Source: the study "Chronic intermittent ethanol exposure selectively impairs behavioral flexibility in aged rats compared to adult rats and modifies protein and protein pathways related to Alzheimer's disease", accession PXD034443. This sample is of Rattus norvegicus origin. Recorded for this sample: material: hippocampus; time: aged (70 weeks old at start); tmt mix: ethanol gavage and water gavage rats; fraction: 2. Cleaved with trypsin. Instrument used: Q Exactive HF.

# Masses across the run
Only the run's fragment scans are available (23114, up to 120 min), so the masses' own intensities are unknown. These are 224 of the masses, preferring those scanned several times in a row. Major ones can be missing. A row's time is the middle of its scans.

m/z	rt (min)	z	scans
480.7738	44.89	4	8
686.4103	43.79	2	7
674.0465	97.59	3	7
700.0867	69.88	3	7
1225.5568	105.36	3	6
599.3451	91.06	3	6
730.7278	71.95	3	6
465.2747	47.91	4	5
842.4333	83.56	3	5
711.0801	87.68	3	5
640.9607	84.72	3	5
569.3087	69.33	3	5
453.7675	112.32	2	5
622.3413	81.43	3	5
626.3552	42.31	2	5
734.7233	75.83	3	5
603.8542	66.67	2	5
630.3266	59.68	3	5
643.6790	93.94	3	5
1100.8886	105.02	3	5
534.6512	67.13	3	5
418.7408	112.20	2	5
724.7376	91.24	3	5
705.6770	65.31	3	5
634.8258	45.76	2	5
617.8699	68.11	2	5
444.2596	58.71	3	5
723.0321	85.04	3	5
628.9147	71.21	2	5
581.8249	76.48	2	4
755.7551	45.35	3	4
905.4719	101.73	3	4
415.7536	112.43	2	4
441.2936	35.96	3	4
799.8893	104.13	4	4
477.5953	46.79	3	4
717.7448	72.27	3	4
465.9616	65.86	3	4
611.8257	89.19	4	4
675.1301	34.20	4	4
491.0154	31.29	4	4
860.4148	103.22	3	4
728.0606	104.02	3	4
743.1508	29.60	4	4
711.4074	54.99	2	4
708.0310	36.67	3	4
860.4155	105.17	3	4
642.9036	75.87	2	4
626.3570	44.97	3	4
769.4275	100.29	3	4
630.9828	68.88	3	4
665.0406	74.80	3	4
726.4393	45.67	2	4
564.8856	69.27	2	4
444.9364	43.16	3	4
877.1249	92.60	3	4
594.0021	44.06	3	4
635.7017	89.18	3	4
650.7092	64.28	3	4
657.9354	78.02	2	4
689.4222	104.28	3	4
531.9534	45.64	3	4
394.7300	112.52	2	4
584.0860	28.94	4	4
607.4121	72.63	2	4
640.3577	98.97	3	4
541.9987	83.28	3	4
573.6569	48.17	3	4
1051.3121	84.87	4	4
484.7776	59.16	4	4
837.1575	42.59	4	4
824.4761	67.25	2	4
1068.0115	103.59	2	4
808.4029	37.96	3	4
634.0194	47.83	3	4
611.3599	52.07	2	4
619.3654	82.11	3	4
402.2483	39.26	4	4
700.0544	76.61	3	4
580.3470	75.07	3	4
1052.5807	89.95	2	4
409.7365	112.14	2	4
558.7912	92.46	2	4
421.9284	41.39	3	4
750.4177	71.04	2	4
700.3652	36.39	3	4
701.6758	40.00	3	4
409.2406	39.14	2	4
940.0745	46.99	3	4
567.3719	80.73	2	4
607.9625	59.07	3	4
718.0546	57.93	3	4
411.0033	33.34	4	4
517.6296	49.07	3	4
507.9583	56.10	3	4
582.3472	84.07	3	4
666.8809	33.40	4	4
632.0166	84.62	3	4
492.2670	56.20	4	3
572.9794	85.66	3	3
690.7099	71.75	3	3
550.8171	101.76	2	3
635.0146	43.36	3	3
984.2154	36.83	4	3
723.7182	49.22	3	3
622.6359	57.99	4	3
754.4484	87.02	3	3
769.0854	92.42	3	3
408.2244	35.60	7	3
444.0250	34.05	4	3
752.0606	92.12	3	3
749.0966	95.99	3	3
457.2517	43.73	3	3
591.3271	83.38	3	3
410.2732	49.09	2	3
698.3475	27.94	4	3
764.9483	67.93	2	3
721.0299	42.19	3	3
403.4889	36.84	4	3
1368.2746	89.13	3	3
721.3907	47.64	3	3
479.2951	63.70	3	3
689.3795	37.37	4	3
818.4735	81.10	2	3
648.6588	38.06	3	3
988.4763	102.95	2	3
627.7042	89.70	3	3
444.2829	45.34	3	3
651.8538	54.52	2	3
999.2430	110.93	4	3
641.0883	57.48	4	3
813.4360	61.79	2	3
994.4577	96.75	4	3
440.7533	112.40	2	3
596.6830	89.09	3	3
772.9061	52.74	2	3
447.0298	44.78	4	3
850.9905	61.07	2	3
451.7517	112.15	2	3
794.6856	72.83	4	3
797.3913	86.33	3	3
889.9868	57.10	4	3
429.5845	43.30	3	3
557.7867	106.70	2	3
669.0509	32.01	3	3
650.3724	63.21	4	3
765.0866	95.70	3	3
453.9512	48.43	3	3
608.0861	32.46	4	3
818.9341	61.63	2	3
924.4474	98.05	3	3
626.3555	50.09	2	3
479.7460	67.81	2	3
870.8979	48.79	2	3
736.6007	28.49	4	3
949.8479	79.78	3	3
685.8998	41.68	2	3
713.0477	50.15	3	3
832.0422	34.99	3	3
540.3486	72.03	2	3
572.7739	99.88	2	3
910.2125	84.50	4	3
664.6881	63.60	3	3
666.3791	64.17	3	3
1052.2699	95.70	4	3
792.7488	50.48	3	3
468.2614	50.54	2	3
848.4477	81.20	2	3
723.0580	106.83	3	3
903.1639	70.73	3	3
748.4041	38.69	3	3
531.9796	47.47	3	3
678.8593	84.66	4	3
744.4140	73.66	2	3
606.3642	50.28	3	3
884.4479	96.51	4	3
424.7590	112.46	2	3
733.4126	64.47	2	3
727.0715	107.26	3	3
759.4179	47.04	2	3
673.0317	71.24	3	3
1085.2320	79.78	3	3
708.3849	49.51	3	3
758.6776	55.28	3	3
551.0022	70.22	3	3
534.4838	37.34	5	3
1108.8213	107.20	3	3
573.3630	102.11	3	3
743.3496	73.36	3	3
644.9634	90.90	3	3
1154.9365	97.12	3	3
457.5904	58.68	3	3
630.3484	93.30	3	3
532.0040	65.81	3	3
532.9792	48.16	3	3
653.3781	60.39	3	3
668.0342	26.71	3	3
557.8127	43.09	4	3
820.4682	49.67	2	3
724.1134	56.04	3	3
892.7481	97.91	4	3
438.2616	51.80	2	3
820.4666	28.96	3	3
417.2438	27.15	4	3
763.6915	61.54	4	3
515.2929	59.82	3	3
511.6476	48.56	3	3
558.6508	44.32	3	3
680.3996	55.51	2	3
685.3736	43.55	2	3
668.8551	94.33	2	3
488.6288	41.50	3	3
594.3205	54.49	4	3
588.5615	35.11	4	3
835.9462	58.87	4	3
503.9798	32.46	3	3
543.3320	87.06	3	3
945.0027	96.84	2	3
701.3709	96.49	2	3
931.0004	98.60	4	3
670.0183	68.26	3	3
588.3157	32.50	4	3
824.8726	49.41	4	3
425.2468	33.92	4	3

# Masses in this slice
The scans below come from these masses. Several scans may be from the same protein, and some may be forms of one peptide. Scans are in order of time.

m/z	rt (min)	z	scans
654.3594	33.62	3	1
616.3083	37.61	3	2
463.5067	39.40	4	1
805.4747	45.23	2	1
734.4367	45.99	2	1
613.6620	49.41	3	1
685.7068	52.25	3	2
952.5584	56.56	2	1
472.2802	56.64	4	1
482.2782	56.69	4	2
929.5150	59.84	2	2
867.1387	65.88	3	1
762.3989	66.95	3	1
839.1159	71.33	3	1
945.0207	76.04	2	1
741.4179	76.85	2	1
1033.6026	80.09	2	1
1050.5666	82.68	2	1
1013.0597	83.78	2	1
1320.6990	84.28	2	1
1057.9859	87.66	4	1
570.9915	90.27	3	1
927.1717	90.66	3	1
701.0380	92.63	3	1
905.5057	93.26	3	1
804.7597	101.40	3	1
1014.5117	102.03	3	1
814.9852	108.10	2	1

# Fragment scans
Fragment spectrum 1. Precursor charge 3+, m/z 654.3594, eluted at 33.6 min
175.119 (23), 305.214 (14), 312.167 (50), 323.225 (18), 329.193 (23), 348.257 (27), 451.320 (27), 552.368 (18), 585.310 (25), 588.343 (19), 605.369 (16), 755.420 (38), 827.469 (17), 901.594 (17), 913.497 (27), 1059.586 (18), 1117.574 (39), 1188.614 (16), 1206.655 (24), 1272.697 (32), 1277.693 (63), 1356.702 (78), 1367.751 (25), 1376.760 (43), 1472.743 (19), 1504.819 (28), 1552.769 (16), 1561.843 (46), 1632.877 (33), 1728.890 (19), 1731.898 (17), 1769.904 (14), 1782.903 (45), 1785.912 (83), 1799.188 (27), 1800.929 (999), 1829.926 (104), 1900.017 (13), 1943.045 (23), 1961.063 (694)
Fragment assignments: none made
Putative peptide: no peptide assigned

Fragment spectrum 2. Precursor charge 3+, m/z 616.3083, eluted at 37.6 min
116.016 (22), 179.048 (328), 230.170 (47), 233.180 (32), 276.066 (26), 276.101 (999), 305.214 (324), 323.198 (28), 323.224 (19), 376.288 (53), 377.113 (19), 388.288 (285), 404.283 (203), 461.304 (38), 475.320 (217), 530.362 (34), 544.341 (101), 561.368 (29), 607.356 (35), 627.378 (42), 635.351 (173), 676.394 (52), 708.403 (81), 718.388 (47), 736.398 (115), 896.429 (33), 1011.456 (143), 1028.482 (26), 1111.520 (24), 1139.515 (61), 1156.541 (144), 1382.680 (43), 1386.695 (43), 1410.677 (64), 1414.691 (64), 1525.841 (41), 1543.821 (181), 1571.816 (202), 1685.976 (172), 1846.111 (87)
Fragment assignments:
179.048,y1
276.101,y2
708.403,y3
1111.520,y6
404.283,b1
475.320,b2
635.351,b3
736.398,b4
896.429,b5
1011.456,b6
1139.515,b7
1571.816,b8
718.388,b4-H2O
376.288,a1
607.356,a3
1543.821,a8
276.066,internal C[Carbamidomethyl]D
377.113,internal TC[Carbamidomethyl]D
530.362,internal K[TMTpro]P
561.368,internal QK[TMTpro]
676.394,internal DQK[TMTpro]
305.214,tag ion
Putative peptide: [TMTpro]-VAC[Carbamidomethyl]TC[Carbamidomethyl]DQK[TMTpro]PC[Carbamidomethyl]
Probability correct: 0.99

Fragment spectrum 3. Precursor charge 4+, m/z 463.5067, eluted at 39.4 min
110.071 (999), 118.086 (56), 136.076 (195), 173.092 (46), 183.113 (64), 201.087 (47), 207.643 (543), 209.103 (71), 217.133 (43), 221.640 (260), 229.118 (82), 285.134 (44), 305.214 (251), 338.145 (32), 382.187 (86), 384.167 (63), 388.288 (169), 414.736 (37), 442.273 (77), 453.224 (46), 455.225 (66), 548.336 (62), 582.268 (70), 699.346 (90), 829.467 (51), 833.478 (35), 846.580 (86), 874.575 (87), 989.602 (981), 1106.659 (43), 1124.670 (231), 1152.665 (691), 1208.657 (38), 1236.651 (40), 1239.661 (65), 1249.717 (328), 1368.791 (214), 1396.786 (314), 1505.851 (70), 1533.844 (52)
Fragment assignments:
118.086,y1
455.225,y4
699.346,y6
442.273,b1
221.640,b1²⁺
874.575,b2
989.602,b3
1152.665,b4
1249.717,b5
1396.786,b6
1533.844,b7
229.118,y2-H2O
846.580,a2
1124.670,a4
1368.791,a6
1505.851,a7
173.092,internal AE-CO
201.087,internal AE
209.103,internal HA
285.134,internal FH
338.145,internal HAE
382.187,internal PFH
453.224,internal PFHA
548.336,internal K[TMTpro]D
582.268,internal PFHAE
110.071,imm H
136.076,imm Y
305.214,tag ion
Putative peptide: [TMTpro]-HK[TMTpro]DYPFHAEV
Probability correct: 0.99

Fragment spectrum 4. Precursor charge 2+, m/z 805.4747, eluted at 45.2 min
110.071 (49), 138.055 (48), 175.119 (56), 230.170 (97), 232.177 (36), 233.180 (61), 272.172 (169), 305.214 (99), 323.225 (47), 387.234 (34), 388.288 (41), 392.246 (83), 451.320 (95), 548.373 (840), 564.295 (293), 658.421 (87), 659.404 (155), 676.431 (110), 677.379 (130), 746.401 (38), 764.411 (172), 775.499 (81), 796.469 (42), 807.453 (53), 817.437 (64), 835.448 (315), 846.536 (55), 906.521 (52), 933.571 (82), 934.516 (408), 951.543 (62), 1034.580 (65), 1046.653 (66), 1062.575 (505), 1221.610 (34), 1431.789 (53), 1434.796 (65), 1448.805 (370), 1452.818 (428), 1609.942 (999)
Fragment assignments:
451.320,y1
548.373,y2
676.431,y3
775.499,y4
846.536,y5
933.571,y6
1046.653,y7
392.246,b1
564.295,b3
677.379,b4
764.411,b5
835.448,b6
934.516,b7
1062.575,b8
658.421,y3-H2O
659.404,y3-NH3
746.401,b5-H2O
817.437,b6-H2O
807.453,a6
906.521,a7
1034.580,a8
796.469,parent-H2O²⁺
1609.942,parent
305.214,tag ion
Putative peptide: [TMTpro]-SGDISAVQPK[TMTpro]
Probability correct: 0.99

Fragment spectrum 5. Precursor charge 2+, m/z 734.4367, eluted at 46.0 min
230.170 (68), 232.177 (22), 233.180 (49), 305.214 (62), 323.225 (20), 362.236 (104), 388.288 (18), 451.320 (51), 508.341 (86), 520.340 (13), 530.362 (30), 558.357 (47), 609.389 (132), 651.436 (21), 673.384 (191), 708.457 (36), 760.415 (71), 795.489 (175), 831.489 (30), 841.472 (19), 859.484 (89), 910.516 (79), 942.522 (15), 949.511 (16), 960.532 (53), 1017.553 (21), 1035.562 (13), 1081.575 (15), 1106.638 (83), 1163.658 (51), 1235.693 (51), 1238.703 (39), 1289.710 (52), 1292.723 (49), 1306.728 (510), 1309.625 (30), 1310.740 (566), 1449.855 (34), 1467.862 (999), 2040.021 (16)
Fragment assignments:
451.320,y1
508.341,y2
609.389,y3
708.457,y4
795.489,y5
910.516,y6
1106.638,y8
362.236,b1
558.357,b3
673.384,b4
760.415,b5
859.484,b6
960.532,b7
1017.553,b8
841.472,b6-H2O
942.522,b7-H2O
530.362,a3
831.489,a6
1467.862,parent
305.214,tag ion
Putative peptide: [TMTpro]-GPVDSVTGK[TMTpro]
Probability correct: 0.99

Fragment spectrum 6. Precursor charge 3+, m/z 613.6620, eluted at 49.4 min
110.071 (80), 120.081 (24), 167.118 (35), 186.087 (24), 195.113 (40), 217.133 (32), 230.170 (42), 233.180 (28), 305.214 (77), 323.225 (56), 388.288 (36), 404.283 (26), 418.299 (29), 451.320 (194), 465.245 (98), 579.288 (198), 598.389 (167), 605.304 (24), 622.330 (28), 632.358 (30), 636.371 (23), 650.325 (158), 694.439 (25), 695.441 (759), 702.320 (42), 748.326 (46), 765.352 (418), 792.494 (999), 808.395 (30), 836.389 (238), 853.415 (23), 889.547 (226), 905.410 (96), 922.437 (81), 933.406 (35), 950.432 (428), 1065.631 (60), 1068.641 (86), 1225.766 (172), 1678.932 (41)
Fragment assignments:
451.320,y1
598.389,y2
695.441,y3
792.494,y4
889.547,y5
465.245,b1
579.288,b2
650.325,b3
765.352,b4
836.389,b5
950.432,b6
748.326,b4-NH3
933.406,b6-NH3
622.330,a3
808.395,a5
922.437,a6
167.118,internal PP-CO
186.087,internal NA
195.113,internal PP
120.081,imm F
305.214,tag ion
Putative peptide: [TMTpro]-C[Carbamidomethyl]NADANPPPFK[TMTpro]
Probability correct: 0.99

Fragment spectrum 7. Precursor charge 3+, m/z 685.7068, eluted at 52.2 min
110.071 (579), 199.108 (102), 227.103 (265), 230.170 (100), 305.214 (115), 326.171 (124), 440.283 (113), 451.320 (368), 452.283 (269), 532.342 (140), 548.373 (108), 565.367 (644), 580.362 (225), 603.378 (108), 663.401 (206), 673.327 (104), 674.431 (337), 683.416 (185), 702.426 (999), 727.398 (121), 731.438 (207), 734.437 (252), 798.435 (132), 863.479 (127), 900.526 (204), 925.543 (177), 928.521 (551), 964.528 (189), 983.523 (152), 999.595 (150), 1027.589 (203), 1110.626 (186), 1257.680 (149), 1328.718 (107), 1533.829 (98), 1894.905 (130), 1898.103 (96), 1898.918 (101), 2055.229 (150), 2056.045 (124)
Fragment assignments:
451.320,y1
580.362,y2
727.398,y3
798.435,y4
452.283,b1
565.367,b2
702.426,b3
928.521,b5
1027.589,b6
1257.680,b8
1328.718,b9
663.401,y3-CH4SO
734.437,y4-CH4SO
863.479,y5-CH4SO
964.528,y6-CH4SO
1110.626,b7-H2O
674.431,a3
900.526,a5
999.595,a6
199.108,internal PE-CO
227.103,internal PE
326.171,internal PEV
110.071,imm H
305.214,tag ion
Putative peptide: [TMTpro]-FLHPEVTEAM[Oxidation]EK[TMTpro]
Probability correct: 0.99

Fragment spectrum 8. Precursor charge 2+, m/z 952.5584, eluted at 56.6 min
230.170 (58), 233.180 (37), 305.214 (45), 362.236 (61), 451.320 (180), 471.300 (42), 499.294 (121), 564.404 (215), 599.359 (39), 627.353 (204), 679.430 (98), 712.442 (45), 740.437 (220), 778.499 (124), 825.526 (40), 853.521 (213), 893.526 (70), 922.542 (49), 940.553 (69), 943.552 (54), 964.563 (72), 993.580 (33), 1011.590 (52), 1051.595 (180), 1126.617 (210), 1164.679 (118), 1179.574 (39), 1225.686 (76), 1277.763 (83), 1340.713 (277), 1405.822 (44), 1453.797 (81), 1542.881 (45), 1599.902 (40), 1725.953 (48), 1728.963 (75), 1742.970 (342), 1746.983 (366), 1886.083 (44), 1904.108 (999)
Fragment assignments:
451.320,y1
564.404,y2
679.430,y3
778.499,y4
893.526,y5
964.563,y6
1051.595,y7
1164.679,y8
1277.763,y9
1405.822,y10
1542.881,y11
362.236,b1
499.294,b2
627.353,b3
740.437,b4
853.521,b5
940.553,b6
1011.590,b7
1126.617,b8
1225.686,b9
1340.713,b10
1453.797,b11
922.542,b6-H2O
993.580,b7-H2O
471.300,a2
599.359,a3
712.442,a4
825.526,a5
943.552,parent-H2O²⁺
1904.108,parent
305.214,tag ion
Putative peptide: [TMTpro]-GHQLLSADVDIK[TMTpro]
Probability correct: 0.99

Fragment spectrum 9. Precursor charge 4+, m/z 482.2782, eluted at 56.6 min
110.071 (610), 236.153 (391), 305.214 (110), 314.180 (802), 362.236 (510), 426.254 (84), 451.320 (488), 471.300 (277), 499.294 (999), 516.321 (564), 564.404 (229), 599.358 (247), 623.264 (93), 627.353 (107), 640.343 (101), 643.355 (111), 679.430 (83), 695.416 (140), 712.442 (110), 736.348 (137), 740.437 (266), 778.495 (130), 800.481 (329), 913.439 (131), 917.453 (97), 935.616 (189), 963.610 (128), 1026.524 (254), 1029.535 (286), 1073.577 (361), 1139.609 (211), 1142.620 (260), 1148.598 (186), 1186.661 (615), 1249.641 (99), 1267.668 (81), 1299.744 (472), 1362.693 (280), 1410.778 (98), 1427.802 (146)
Relative to scan 8, this peptide measures about 21.98 Da heavier. Recurring here: scan 8's b1, b2, b3, b4, y1, y2, y3 and y4. Shifted by that mass: that scan's b8 to 1148.598, b10 to 1362.693, y7 to 1073.577, y8 to 1186.661, y9 to 1299.744.
Fragment assignments:
451.320,y1
564.404,y2
679.430,y3
778.495,y4
1073.577,y7
1186.661,y8
1299.744,y9
1427.802,y10
362.236,b1
499.294,b2
627.353,b3
314.180,b3²⁺
740.437,b4
1148.598,b8
1362.693,b10
1410.778,y10-NH3
471.300,a2
599.358,a3
712.442,a4
110.071,imm H
305.214,tag ion
Putative peptide: [TMTpro]-GHQLLSADVDIK[TMTpro] with a sodium ion in place of a proton (+21.982 Da); the site is not settled
Probability correct: 0.90

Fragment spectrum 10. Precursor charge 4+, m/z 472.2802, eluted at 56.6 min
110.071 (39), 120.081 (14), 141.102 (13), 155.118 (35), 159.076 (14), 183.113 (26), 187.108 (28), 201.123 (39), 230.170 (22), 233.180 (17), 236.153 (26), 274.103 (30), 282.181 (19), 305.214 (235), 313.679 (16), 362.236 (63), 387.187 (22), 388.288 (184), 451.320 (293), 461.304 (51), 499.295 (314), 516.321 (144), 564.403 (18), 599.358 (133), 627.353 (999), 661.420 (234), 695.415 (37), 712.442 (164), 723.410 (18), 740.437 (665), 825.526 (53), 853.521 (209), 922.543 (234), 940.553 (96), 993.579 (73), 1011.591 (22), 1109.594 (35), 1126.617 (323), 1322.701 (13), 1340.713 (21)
Compared with scan 8, this peptide measures about 18.01 Da lighter. The peaks in common include scan 8's b3, b4, b5, b6, b7, b8, y1 and y2. Moved by the same mass: that scan's b10 to 1322.701, y3 to 661.420.
Fragment assignments:
451.320,y1
564.403,y2
661.420,y3
362.236,b1
499.295,b2
627.353,b3
740.437,b4
853.521,b5
940.553,b6
1011.591,b7
1126.617,b8
1322.701,b10
723.410,b4-NH3
922.543,b6-H2O
993.579,b7-H2O
1109.594,b8-NH3
599.358,a3
712.442,a4
825.526,a5
159.076,internal SA
183.113,internal LS-H2O
201.123,internal LS
274.103,internal SAD
387.187,internal LSAD
110.071,imm H
305.214,tag ion
Putative peptide: [TMTpro]-GHQLLSADVD[Dehydrated]IK[TMTpro]
Probability correct: 0.90

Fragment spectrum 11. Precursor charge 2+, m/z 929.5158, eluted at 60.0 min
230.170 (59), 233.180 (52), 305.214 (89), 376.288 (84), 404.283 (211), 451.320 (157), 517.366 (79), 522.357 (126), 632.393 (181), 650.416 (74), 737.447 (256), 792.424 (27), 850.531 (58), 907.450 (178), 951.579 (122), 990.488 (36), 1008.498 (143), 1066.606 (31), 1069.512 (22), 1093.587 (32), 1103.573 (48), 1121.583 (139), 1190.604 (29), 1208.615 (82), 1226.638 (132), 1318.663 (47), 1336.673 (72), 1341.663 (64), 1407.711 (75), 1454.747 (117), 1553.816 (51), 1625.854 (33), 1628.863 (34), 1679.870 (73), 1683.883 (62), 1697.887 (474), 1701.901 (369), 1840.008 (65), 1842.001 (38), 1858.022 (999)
Fragment assignments:
451.320,y1
522.357,y2
650.416,y3
737.447,y4
850.531,y5
951.579,y6
1066.606,y7
1226.638,y8
1341.663,y9
1454.747,y10
404.283,b1
517.366,b2
632.393,b3
792.424,b4
907.450,b5
1008.498,b6
1121.583,b7
1208.615,b8
1336.673,b9
1407.711,b10
990.488,b6-H2O
1103.573,b7-H2O
1190.604,b8-H2O
1318.663,b9-H2O
376.288,a1
1093.587,a7
1858.022,parent
305.214,tag ion
Putative peptide: [TMTpro]-VLDC[Carbamidomethyl]DTISQAK[TMTpro]
Probability correct: 0.99

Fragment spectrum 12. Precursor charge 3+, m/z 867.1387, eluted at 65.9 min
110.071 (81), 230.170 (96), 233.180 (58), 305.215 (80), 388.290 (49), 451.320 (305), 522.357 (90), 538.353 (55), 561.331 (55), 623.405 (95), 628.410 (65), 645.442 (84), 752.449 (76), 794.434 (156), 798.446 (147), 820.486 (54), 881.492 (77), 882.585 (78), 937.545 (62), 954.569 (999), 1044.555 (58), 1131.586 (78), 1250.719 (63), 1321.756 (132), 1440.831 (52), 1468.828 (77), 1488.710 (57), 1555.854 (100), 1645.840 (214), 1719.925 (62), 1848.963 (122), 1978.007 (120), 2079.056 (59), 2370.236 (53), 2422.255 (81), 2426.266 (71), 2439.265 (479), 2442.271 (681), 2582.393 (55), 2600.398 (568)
Fragment assignments:
451.320,y1
522.357,y2
623.405,y3
752.449,y4
881.492,y5
1044.555,y6
1131.586,y7
1645.840,y12
645.442,b3
954.569,b6
1250.719,b9
1321.756,b10
1468.828,b11
1555.854,b12
628.410,b3-NH3
937.545,b6-NH3
1440.831,a11
305.215,tag ion
Putative peptide: [TMTpro]-ALRPPDPQAAFSYEETAK[TMTpro]
Probability correct: 0.99

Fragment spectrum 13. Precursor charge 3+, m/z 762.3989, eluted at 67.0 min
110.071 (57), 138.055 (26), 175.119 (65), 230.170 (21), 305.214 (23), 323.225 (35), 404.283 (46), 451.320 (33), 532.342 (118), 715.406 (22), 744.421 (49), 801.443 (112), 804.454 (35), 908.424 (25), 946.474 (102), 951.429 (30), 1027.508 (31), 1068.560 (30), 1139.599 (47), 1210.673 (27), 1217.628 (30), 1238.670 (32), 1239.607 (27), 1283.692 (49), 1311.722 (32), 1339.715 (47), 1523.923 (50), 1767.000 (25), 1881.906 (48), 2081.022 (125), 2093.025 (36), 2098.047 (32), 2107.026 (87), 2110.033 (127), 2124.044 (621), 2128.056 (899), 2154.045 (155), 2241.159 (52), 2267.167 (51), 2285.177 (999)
Fragment assignments:
175.119,y1
946.474,y8
1217.628,y11
1881.906,y17
404.283,b1
804.454,b5
1068.560,b7
1139.599,b8
1238.670,b9
1339.715,b10
715.406,b4-H2O
1210.673,a9
1311.722,a10
2285.177,parent
305.214,tag ion
Putative peptide: [TMTpro]-VNQSALEAVTPSPSFQQR plus a sodium ion in place of a proton (+21.982 Da), site not determined
Probability correct: 0.40

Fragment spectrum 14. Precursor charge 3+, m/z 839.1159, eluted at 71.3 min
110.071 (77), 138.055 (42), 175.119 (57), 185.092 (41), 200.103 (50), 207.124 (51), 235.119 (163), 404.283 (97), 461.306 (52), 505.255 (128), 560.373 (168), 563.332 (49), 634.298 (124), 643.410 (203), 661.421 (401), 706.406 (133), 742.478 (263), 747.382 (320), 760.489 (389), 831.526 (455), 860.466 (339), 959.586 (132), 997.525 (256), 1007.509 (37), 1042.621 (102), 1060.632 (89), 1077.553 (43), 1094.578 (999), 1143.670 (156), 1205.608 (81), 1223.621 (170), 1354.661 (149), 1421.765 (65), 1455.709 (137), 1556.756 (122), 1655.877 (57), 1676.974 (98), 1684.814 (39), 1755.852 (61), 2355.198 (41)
Fragment assignments:
175.119,y1
505.255,y4
634.298,y5
747.382,y6
860.466,y7
997.525,y8
1094.578,y9
1223.621,y10
1354.661,y11
1455.709,y12
1556.756,y13
1684.814,y14
1755.852,y15
404.283,b1
461.306,b2
560.373,b3
661.421,b4
760.489,b5
831.526,b6
959.586,b7
1060.632,b8
1421.765,b11
1655.877,b13
1077.553,y9-NH3
1205.608,y10-H2O
643.410,b4-H2O
742.478,b5-H2O
1042.621,b8-H2O
1143.670,b9-H2O
200.103,internal AQ
207.124,internal PH-CO
235.119,internal PH
110.071,imm H
Putative peptide: [TMTpro]-VGVTVAQTTMEPHLLEAC[Carbamidomethyl]VR
Probability correct: 0.99

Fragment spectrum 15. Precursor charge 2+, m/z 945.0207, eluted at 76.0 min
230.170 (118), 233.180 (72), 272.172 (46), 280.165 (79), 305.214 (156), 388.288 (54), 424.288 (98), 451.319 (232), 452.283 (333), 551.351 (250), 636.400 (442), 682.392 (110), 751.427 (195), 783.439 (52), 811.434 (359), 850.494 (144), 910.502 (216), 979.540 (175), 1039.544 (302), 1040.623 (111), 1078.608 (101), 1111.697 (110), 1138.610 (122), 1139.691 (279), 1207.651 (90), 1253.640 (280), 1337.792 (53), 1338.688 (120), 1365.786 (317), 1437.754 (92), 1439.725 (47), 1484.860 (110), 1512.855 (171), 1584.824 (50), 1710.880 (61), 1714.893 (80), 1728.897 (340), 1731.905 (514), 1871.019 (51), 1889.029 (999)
Fragment assignments:
451.319,y1
636.400,y3
751.427,y4
850.494,y5
979.540,y6
1078.608,y7
1207.651,y8
1338.688,y9
1437.754,y10
452.283,b1
551.351,b2
682.392,b3
811.434,b4
910.502,b5
1039.544,b6
1138.610,b7
1253.640,b8
424.288,a1
783.439,a4
1889.029,parent
305.214,tag ion
Putative peptide: [TMTpro]-FVMEVEVDGQK[TMTpro]
Probability correct: 0.99

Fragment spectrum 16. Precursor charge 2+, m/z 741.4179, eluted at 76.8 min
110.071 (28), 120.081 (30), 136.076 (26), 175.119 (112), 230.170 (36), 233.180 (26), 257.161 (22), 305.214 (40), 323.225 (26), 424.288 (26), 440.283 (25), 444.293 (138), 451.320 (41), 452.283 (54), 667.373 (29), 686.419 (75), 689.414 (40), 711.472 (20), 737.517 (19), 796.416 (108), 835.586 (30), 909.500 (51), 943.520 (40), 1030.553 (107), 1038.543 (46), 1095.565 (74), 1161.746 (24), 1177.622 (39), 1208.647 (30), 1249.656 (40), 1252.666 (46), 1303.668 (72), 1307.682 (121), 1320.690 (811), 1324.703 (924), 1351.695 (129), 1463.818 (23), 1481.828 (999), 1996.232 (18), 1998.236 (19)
Fragment assignments:
175.119,y1
444.293,y4
686.419,y6
943.520,y9
1030.553,y10
452.283,b1
667.373,b4
796.416,b5
909.500,b6
1038.543,b7
1095.565,b8
1208.647,b9
257.161,y2-NH3
424.288,a1
1481.828,parent
120.081,imm F
305.214,tag ion
Putative peptide: [TMTpro]-FSGAELEGLVR
Probability correct: 0.99

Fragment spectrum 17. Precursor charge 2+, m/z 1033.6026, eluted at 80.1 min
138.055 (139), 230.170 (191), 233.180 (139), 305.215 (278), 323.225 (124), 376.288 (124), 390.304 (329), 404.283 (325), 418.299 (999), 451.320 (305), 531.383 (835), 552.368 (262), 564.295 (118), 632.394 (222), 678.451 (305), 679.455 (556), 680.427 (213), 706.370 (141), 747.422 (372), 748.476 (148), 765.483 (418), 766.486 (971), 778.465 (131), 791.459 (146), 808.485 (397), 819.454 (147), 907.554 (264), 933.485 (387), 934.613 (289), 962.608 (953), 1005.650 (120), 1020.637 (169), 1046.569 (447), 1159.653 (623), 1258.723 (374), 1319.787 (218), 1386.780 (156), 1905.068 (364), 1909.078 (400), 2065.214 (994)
Fragment assignments:
451.320,y1
552.368,y2
680.427,y3
808.485,y4
907.554,y5
1020.637,y6
1319.787,y9
404.283,b1
632.394,b3
747.422,b4
933.485,b6
1046.569,b7
1159.653,b8
1258.723,b9
1386.780,b10
791.459,y4-NH3
376.288,a1
305.215,tag ion
Putative peptide: [TMTpro]-VLDDGELLVQQTK[TMTpro]
Probability correct: 0.99

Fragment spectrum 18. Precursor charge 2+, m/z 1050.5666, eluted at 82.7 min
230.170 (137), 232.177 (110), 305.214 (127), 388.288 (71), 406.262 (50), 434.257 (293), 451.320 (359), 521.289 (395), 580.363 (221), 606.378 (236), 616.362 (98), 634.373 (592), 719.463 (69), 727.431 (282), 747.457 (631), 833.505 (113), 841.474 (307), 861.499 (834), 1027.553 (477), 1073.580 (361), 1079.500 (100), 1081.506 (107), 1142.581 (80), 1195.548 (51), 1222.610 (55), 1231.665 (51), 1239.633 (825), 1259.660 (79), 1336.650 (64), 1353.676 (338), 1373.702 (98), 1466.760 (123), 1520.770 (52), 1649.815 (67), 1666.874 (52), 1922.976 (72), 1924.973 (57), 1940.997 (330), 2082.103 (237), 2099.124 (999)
Fragment assignments:
451.320,y1
580.363,y2
727.431,y3
841.474,y4
1027.553,y5
1142.581,y6
1239.633,y7
1353.676,y8
1466.760,y9
1666.874,y11
434.257,b1
521.289,b2
634.373,b3
747.457,b4
861.499,b5
1073.580,b7
1259.660,b8
1373.702,b9
1520.770,b10
1649.815,b11
1222.610,y7-NH3
1336.650,y8-NH3
616.362,b3-H2O
406.262,a1
606.378,a3
719.463,a4
833.505,a5
1231.665,a8
305.214,tag ion
Putative peptide: [TMTpro]-Q[Deamidated]SIINPDWNFEK[TMTpro]
Probability correct: 0.99

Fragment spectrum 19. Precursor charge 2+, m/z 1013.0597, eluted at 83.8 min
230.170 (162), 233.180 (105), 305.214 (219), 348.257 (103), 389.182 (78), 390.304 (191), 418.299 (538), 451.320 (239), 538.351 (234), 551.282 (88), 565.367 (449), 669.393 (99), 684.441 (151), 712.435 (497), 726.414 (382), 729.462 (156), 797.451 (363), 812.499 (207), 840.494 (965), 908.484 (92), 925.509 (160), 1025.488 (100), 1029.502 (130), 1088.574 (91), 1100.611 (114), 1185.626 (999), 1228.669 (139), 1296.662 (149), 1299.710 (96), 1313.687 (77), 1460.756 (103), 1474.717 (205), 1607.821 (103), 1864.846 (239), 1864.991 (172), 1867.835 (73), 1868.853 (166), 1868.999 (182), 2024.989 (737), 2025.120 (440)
Fragment assignments:
451.320,y1
538.351,y2
669.393,y3
726.414,y4
797.451,y5
925.509,y6
1088.574,y7
1185.626,y8
1313.687,y9
1460.756,y10
1607.821,y11
418.299,b1
565.367,b2
712.435,b3
840.494,b4
1100.611,b6
1228.669,b7
1299.710,b8
908.484,y6-NH3
1296.662,y9-NH3
390.304,a1
684.441,a3
812.499,a4
2025.120,parent
389.182,internal QPY
305.214,tag ion
Putative peptide: [TMTpro]-LFFQPYQAGMSK[TMTpro]
Probability correct: 0.99

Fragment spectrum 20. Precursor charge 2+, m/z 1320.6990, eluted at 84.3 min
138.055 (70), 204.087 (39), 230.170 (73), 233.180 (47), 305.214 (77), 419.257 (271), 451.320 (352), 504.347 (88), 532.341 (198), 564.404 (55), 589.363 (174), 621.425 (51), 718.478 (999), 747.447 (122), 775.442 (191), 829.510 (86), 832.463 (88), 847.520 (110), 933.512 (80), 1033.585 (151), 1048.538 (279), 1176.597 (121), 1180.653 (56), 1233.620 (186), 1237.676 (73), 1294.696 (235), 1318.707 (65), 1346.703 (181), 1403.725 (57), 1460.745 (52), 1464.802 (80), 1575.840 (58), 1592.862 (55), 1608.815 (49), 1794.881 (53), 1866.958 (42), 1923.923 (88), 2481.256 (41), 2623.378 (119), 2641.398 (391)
Fragment assignments:
451.320,y1
564.404,y2
621.425,y3
718.478,y4
847.520,y5
1033.585,y7
1180.653,y8
1237.676,y9
1294.696,y10
1464.802,y12
1592.862,y13
419.257,b1
532.341,b2
589.363,b3
775.442,b4
832.463,b5
933.512,b6
1048.538,b7
1176.597,b8
1233.620,b9
1346.703,b10
1403.725,b11
1460.745,b12
829.510,y5-H2O
1575.840,y13-NH3
504.347,a2
747.447,a4
1318.707,a10
305.214,tag ion
Putative peptide: [TMTpro]-NIGWGTDQGIGGFGEEPGIK[TMTpro]
Probability correct: 0.99

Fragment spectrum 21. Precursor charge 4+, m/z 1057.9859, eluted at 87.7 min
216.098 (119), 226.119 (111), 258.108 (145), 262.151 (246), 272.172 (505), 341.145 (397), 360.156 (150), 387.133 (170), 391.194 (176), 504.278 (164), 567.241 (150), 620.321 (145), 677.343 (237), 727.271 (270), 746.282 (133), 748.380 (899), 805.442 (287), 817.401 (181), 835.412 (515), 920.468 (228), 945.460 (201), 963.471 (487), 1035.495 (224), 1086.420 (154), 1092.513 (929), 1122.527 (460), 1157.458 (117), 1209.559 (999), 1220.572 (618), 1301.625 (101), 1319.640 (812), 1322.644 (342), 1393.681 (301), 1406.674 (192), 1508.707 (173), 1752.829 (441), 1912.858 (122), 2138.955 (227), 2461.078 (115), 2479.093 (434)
Fragment assignments:
262.151,y2
391.194,y3
504.278,y4
805.442,y7
920.468,y8
1035.495,y9
1122.527,y10
1209.559,y11
1322.644,y12
1393.681,y13
1508.707,y14
1752.829,y16
1912.858,y17
2138.955,y19
2479.093,y22
620.321,b3
677.343,b4
748.380,b5
835.412,b6
963.471,b7
1092.513,b8
1220.572,b9
1319.640,b10
1406.674,b11
2461.078,y22-H2O
817.401,b6-H2O
945.460,b7-H2O
1301.625,b10-H2O
216.098,internal SQ
226.119,internal PQ
258.108,internal QE
341.145,internal PQD
360.156,internal PFD
387.133,internal PEC[Carbamidomethyl]
567.241,internal PQDPE
727.271,internal PQDPEC[Carbamidomethyl]
746.282,internal PEC[Carbamidomethyl]PFD
Putative peptide: [TMTpro]-GEEGASQEQVSGSSLPQDPEC[Carbamidomethyl]PFDALSSDDSTLLESR
Probability correct: 0.99

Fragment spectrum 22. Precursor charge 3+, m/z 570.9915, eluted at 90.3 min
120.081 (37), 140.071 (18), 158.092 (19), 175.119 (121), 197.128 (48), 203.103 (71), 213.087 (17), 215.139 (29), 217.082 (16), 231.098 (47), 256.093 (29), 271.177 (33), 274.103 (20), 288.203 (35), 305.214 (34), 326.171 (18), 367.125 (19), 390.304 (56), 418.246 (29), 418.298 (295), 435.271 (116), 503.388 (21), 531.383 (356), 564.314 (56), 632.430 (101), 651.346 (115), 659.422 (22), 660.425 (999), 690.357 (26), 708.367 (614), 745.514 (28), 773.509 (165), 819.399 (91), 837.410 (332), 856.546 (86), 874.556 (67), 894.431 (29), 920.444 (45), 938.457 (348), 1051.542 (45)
Fragment assignments:
175.119,y1
288.203,y2
435.271,y3
564.314,y4
651.346,y5
708.367,y6
837.410,y7
938.457,y8
1051.542,y9
418.298,b1
531.383,b2
660.425,b3
773.509,b4
874.556,b5
158.092,y1-NH3
271.177,y2-NH3
418.246,y3-NH3
690.357,y6-H2O
819.399,y7-H2O
920.444,y8-H2O
856.546,b5-H2O
390.304,a1
503.388,a2
632.430,a3
745.514,a4
197.128,internal IT-H2O
203.103,internal TE-CO
213.087,internal TE-H2O
215.139,internal IT
217.082,internal SE
231.098,internal TE
256.093,internal EGS-H2O
274.103,internal EGS
120.081,imm F
305.214,tag ion
Putative peptide: [TMTpro]-LLEITEGSEFLR
Probability correct: 0.99

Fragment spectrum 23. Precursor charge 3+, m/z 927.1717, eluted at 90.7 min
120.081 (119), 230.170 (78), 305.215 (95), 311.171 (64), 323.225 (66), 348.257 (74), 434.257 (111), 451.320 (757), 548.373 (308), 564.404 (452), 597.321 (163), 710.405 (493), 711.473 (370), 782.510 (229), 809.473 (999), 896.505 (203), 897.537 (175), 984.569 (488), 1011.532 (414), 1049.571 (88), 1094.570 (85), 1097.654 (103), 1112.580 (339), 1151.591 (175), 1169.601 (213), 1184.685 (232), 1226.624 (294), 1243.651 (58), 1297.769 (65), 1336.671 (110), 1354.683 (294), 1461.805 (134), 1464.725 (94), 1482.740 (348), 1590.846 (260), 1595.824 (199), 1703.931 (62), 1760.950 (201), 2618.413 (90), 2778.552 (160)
Fragment assignments:
451.320,y1
564.404,y2
711.473,y3
782.510,y4
897.537,y5
984.569,y6
1097.654,y7
1184.685,y8
1297.769,y9
434.257,b1
597.321,b2
710.405,b3
809.473,b4
896.505,b5
1011.532,b6
1112.580,b7
1169.601,b8
1226.624,b9
1354.683,b10
1482.740,b11
1595.824,b12
1094.570,b7-H2O
1151.591,b8-H2O
1336.671,b10-H2O
1464.725,b11-H2O
120.081,imm F
305.215,tag ion
Putative peptide: [TMTpro]-EYLVSDTGGQQLSISDAFIK[TMTpro]
Probability correct: 0.99

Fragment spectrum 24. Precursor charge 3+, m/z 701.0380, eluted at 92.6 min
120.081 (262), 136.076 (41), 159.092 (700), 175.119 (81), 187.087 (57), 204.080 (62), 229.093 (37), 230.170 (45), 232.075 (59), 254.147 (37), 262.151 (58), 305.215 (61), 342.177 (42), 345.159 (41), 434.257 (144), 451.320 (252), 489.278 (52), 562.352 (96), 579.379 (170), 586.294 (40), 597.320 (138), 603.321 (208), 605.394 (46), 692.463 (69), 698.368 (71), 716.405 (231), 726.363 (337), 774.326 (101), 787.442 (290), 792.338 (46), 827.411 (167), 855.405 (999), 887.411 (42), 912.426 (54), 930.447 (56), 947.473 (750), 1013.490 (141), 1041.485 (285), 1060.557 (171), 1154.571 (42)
Fragment assignments:
451.320,y1
579.379,y2
692.463,y3
792.338,b7
562.352,y2-NH3
774.326,b7-H2O
887.411,b8-H2O
120.081,imm F
305.215,tag ion
Putative peptide: QC[Carbamidomethyl]IGTMTIEIDFLQK[TMTpro]
Probability correct: 0.90

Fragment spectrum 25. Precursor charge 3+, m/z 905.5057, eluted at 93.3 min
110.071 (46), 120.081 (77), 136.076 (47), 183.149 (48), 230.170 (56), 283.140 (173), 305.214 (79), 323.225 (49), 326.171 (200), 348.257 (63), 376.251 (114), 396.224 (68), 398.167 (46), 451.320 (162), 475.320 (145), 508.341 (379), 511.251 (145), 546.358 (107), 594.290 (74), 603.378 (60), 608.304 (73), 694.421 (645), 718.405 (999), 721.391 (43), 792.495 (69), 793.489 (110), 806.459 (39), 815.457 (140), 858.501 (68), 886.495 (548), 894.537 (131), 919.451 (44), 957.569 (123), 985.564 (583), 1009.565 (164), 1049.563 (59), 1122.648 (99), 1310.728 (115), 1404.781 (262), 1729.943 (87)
Fragment assignments:
451.320,y1
508.341,y2
694.421,y3
793.489,y4
894.537,y5
1009.565,y6
1122.648,y7
1404.781,y10
1729.943,y13
376.251,b1
475.320,b2
546.358,b3
603.378,b4
718.405,b5
815.457,b6
886.495,b7
985.564,b8
1310.728,b11
348.257,a1
858.501,a7
957.569,a8
283.140,internal PGQ
326.171,internal PLD
396.224,internal PGQL
398.167,internal DPGQ
511.251,internal PGQLD
608.304,internal PLDPGQ
305.214,tag ion
Putative peptide: [TMTpro]-AVAGDPAVPLDPGQLDTVWGK[TMTpro]
Probability correct: 0.99

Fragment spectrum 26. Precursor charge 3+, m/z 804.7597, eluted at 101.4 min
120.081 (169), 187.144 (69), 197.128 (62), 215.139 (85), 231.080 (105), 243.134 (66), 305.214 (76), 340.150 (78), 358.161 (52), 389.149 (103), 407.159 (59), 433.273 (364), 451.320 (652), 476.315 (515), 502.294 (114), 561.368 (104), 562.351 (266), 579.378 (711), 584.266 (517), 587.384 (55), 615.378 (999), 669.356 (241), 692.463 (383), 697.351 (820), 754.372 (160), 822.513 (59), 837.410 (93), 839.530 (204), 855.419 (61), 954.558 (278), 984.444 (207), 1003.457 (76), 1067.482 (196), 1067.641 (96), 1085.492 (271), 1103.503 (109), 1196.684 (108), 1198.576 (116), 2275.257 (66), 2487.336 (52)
Compared with scan 24, this peptide measures about 311.17 Da heavier. Shared peaks include that scan's y1, y2 and y3. Moved by the same mass: scan 24's b7 to 1103.503.
Fragment assignments:
451.320,y1
579.378,y2
692.463,y3
839.530,y4
954.558,y5
1067.641,y6
1196.684,y7
433.273,b1
584.266,b2
697.351,b3
754.372,b4
855.419,b5
1103.503,b7
561.368,y2-H2O
562.351,y2-NH3
837.410,b5-H2O
984.444,b6-H2O
1085.492,b7-H2O
1198.576,b8-H2O
669.356,a3
187.144,internal TI-CO
197.128,internal TI-H2O
215.139,internal TI
243.134,internal IE
340.150,internal EID-H2O
358.161,internal EID
407.159,internal GTM[Oxidation]T
120.081,imm F
305.214,tag ion
Putative peptide: [TMTpro]-QC[Trioxidation]IGTM[Oxidation]TIEIDFLQK[TMTpro]
Probability correct: 0.90

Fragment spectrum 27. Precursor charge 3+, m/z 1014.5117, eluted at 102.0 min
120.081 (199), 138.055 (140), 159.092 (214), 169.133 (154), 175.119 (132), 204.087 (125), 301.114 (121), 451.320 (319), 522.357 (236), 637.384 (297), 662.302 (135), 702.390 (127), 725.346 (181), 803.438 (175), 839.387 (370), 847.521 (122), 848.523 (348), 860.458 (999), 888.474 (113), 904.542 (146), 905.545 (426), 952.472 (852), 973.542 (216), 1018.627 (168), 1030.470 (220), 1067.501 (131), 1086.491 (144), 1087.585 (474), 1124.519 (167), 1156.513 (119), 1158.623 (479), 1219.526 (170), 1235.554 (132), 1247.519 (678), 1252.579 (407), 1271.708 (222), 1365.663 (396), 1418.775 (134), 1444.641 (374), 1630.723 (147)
Fragment assignments:
175.119,y1
702.390,y6
803.438,y7
860.458,y8
973.542,y9
1087.585,y10
1158.623,y11
1271.708,y12
1418.775,y13
725.346,b4
839.387,b5
952.472,b6
1067.501,b7
1124.519,b8
1252.579,b9
1365.663,b10
888.474,b6-CH4SO
1235.554,b9-NH3
301.114,internal N[Deamidated]GQ
120.081,imm F
Putative peptide: [TMTpro]-M[Oxidation]GSENLN[Deamidated]GQLEEFLANIGTSVQNVR
Probability correct: 0.99

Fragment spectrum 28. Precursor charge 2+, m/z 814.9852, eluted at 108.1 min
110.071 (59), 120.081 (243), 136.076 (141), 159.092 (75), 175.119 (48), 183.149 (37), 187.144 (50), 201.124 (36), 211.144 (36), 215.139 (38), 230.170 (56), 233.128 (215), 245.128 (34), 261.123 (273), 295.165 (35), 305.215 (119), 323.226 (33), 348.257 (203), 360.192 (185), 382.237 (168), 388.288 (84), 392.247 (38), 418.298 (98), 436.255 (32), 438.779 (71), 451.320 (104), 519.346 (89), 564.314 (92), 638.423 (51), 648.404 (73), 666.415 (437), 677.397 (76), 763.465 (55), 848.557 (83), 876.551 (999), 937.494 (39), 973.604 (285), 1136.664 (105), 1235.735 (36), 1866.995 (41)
Fragment assignments:
295.165,y2
418.298,b1
519.346,b2
666.415,b3
763.465,b4
876.551,b5
973.604,b6
1136.664,b7
1235.735,b8
648.404,b3-H2O
638.423,a3
848.557,a5
183.149,internal PL-CO
211.144,internal PL
233.128,internal PY-CO
245.128,internal FP
261.123,internal PY
360.192,internal PYV
120.081,imm F
136.076,imm Y
305.215,tag ion
Putative peptide: [TMTpro]-LTFPLPYVVLY
Probability correct: 0.99

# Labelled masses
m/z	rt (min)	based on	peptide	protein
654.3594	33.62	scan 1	unlabelled	-
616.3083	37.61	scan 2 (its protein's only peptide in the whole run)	[TMTpro]-VAC[Carbamidomethyl]TC[Carbamidomethyl]DQK[TMTpro]PC[Carbamidomethyl]	Gad2 (rests on one peptide)
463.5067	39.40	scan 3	[TMTpro]-HK[TMTpro]DYPFHAEV	Akr1b1
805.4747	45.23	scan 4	[TMTpro]-SGDISAVQPK[TMTpro]	Sepsecs
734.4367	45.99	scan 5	[TMTpro]-GPVDSVTGK[TMTpro]	Plxnb1
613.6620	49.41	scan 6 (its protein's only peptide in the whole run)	[TMTpro]-C[Carbamidomethyl]NADANPPPFK[TMTpro]	Nectin3 (rests on one peptide)
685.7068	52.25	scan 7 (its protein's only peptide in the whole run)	[TMTpro]-FLHPEVTEAM[Oxidation]EK[TMTpro]	Ubl4a (rests on one peptide)
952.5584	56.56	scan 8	[TMTpro]-GHQLLSADVDIK[TMTpro]	Nsf
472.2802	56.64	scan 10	[TMTpro]-GHQLLSADVD[Dehydrated]IK[TMTpro]	Nsf
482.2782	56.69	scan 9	[TMTpro]-GHQLLSADVDIK[TMTpro] with a sodium ion in place of a proton (+21.982 Da) (unlocalised)	Nsf
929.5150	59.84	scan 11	[TMTpro]-VLDC[Carbamidomethyl]DTISQAK[TMTpro]	Plxnb1
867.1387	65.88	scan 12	[TMTpro]-ALRPPDPQAAFSYEETAK[TMTpro]	Plxnb1
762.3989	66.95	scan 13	[TMTpro]-VNQSALEAVTPSPSFQQR + a sodium ion in place of a proton (+21.982 Da) (site open) (only a guess)	Appl1, if the peptide is right
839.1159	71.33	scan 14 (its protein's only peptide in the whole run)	[TMTpro]-VGVTVAQTTMEPHLLEAC[Carbamidomethyl]VR	Qars1 (rests on one peptide)
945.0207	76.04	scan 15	[TMTpro]-FVMEVEVDGQK[TMTpro]	Ilf3 (or a close relative)
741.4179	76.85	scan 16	[TMTpro]-FSGAELEGLVR	Nsf
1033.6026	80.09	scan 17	[TMTpro]-VLDDGELLVQQTK[TMTpro]	Nsf
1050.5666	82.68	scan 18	[TMTpro]-Q[Deamidated]SIINPDWNFEK[TMTpro]	Nsf
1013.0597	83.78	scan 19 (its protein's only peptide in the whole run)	[TMTpro]-LFFQPYQAGMSK[TMTpro]	Uba5 (rests on one peptide)
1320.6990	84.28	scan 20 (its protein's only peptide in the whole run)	[TMTpro]-NIGWGTDQGIGGFGEEPGIK[TMTpro]	Ier3ip1 (rests on one peptide)
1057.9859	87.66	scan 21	[TMTpro]-GEEGASQEQVSGSSLPQDPEC[Carbamidomethyl]PFDALSSDDSTLLESR	Pikfyve
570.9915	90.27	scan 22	[TMTpro]-LLEITEGSEFLR	Isca2
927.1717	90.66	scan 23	[TMTpro]-EYLVSDTGGQQLSISDAFIK[TMTpro]	Pikfyve
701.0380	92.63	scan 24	QC[Carbamidomethyl]IGTMTIEIDFLQK[TMTpro]	Nsf
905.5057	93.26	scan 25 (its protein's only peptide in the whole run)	[TMTpro]-AVAGDPAVPLDPGQLDTVWGK[TMTpro]	Snx11 (rests on one peptide)
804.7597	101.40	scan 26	[TMTpro]-QC[Trioxidation]IGTM[Oxidation]TIEIDFLQK[TMTpro]	Nsf
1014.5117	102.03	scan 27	[TMTpro]-M[Oxidation]GSENLN[Deamidated]GQLEEFLANIGTSVQNVR	Appl1
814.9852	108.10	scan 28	[TMTpro]-LTFPLPYVVLY	Appl1

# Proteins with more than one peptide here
- Scans 5, 11 and 12: 3 peptides of Plexin-B1 (Plxnb1, D3ZDX5). These scans cover residues 188-205, 1707-1715 and 1757-1767 of its 2121 residues.
- Scans 8, 9, 10, 16, 17, 18, 24 and 26: 5 peptides of Vesicle-fusing ATPase (Nsf, Q9QUL6). These scans cover residues 90-104, 206-217, 416-427, 436-446 and 517-529 of its 744 residues.
- Scans 21 and 23: 2 peptides of 1-phosphatidylinositol 3-phosphate 5-kinase (Pikfyve, A0A8I5YBG1). These scans cover residues 578-597 and 929-965 of its 2129 residues.
- Scans 27 and 28: 2 peptides of Adaptor protein, phosphotyrosine interacting with PH domain and leucine zipper 1 (Appl1, A0ABK0M7T7). These scans cover residues 213-237 and 576-586 of its 720 residues. Scan 13 may belong here too.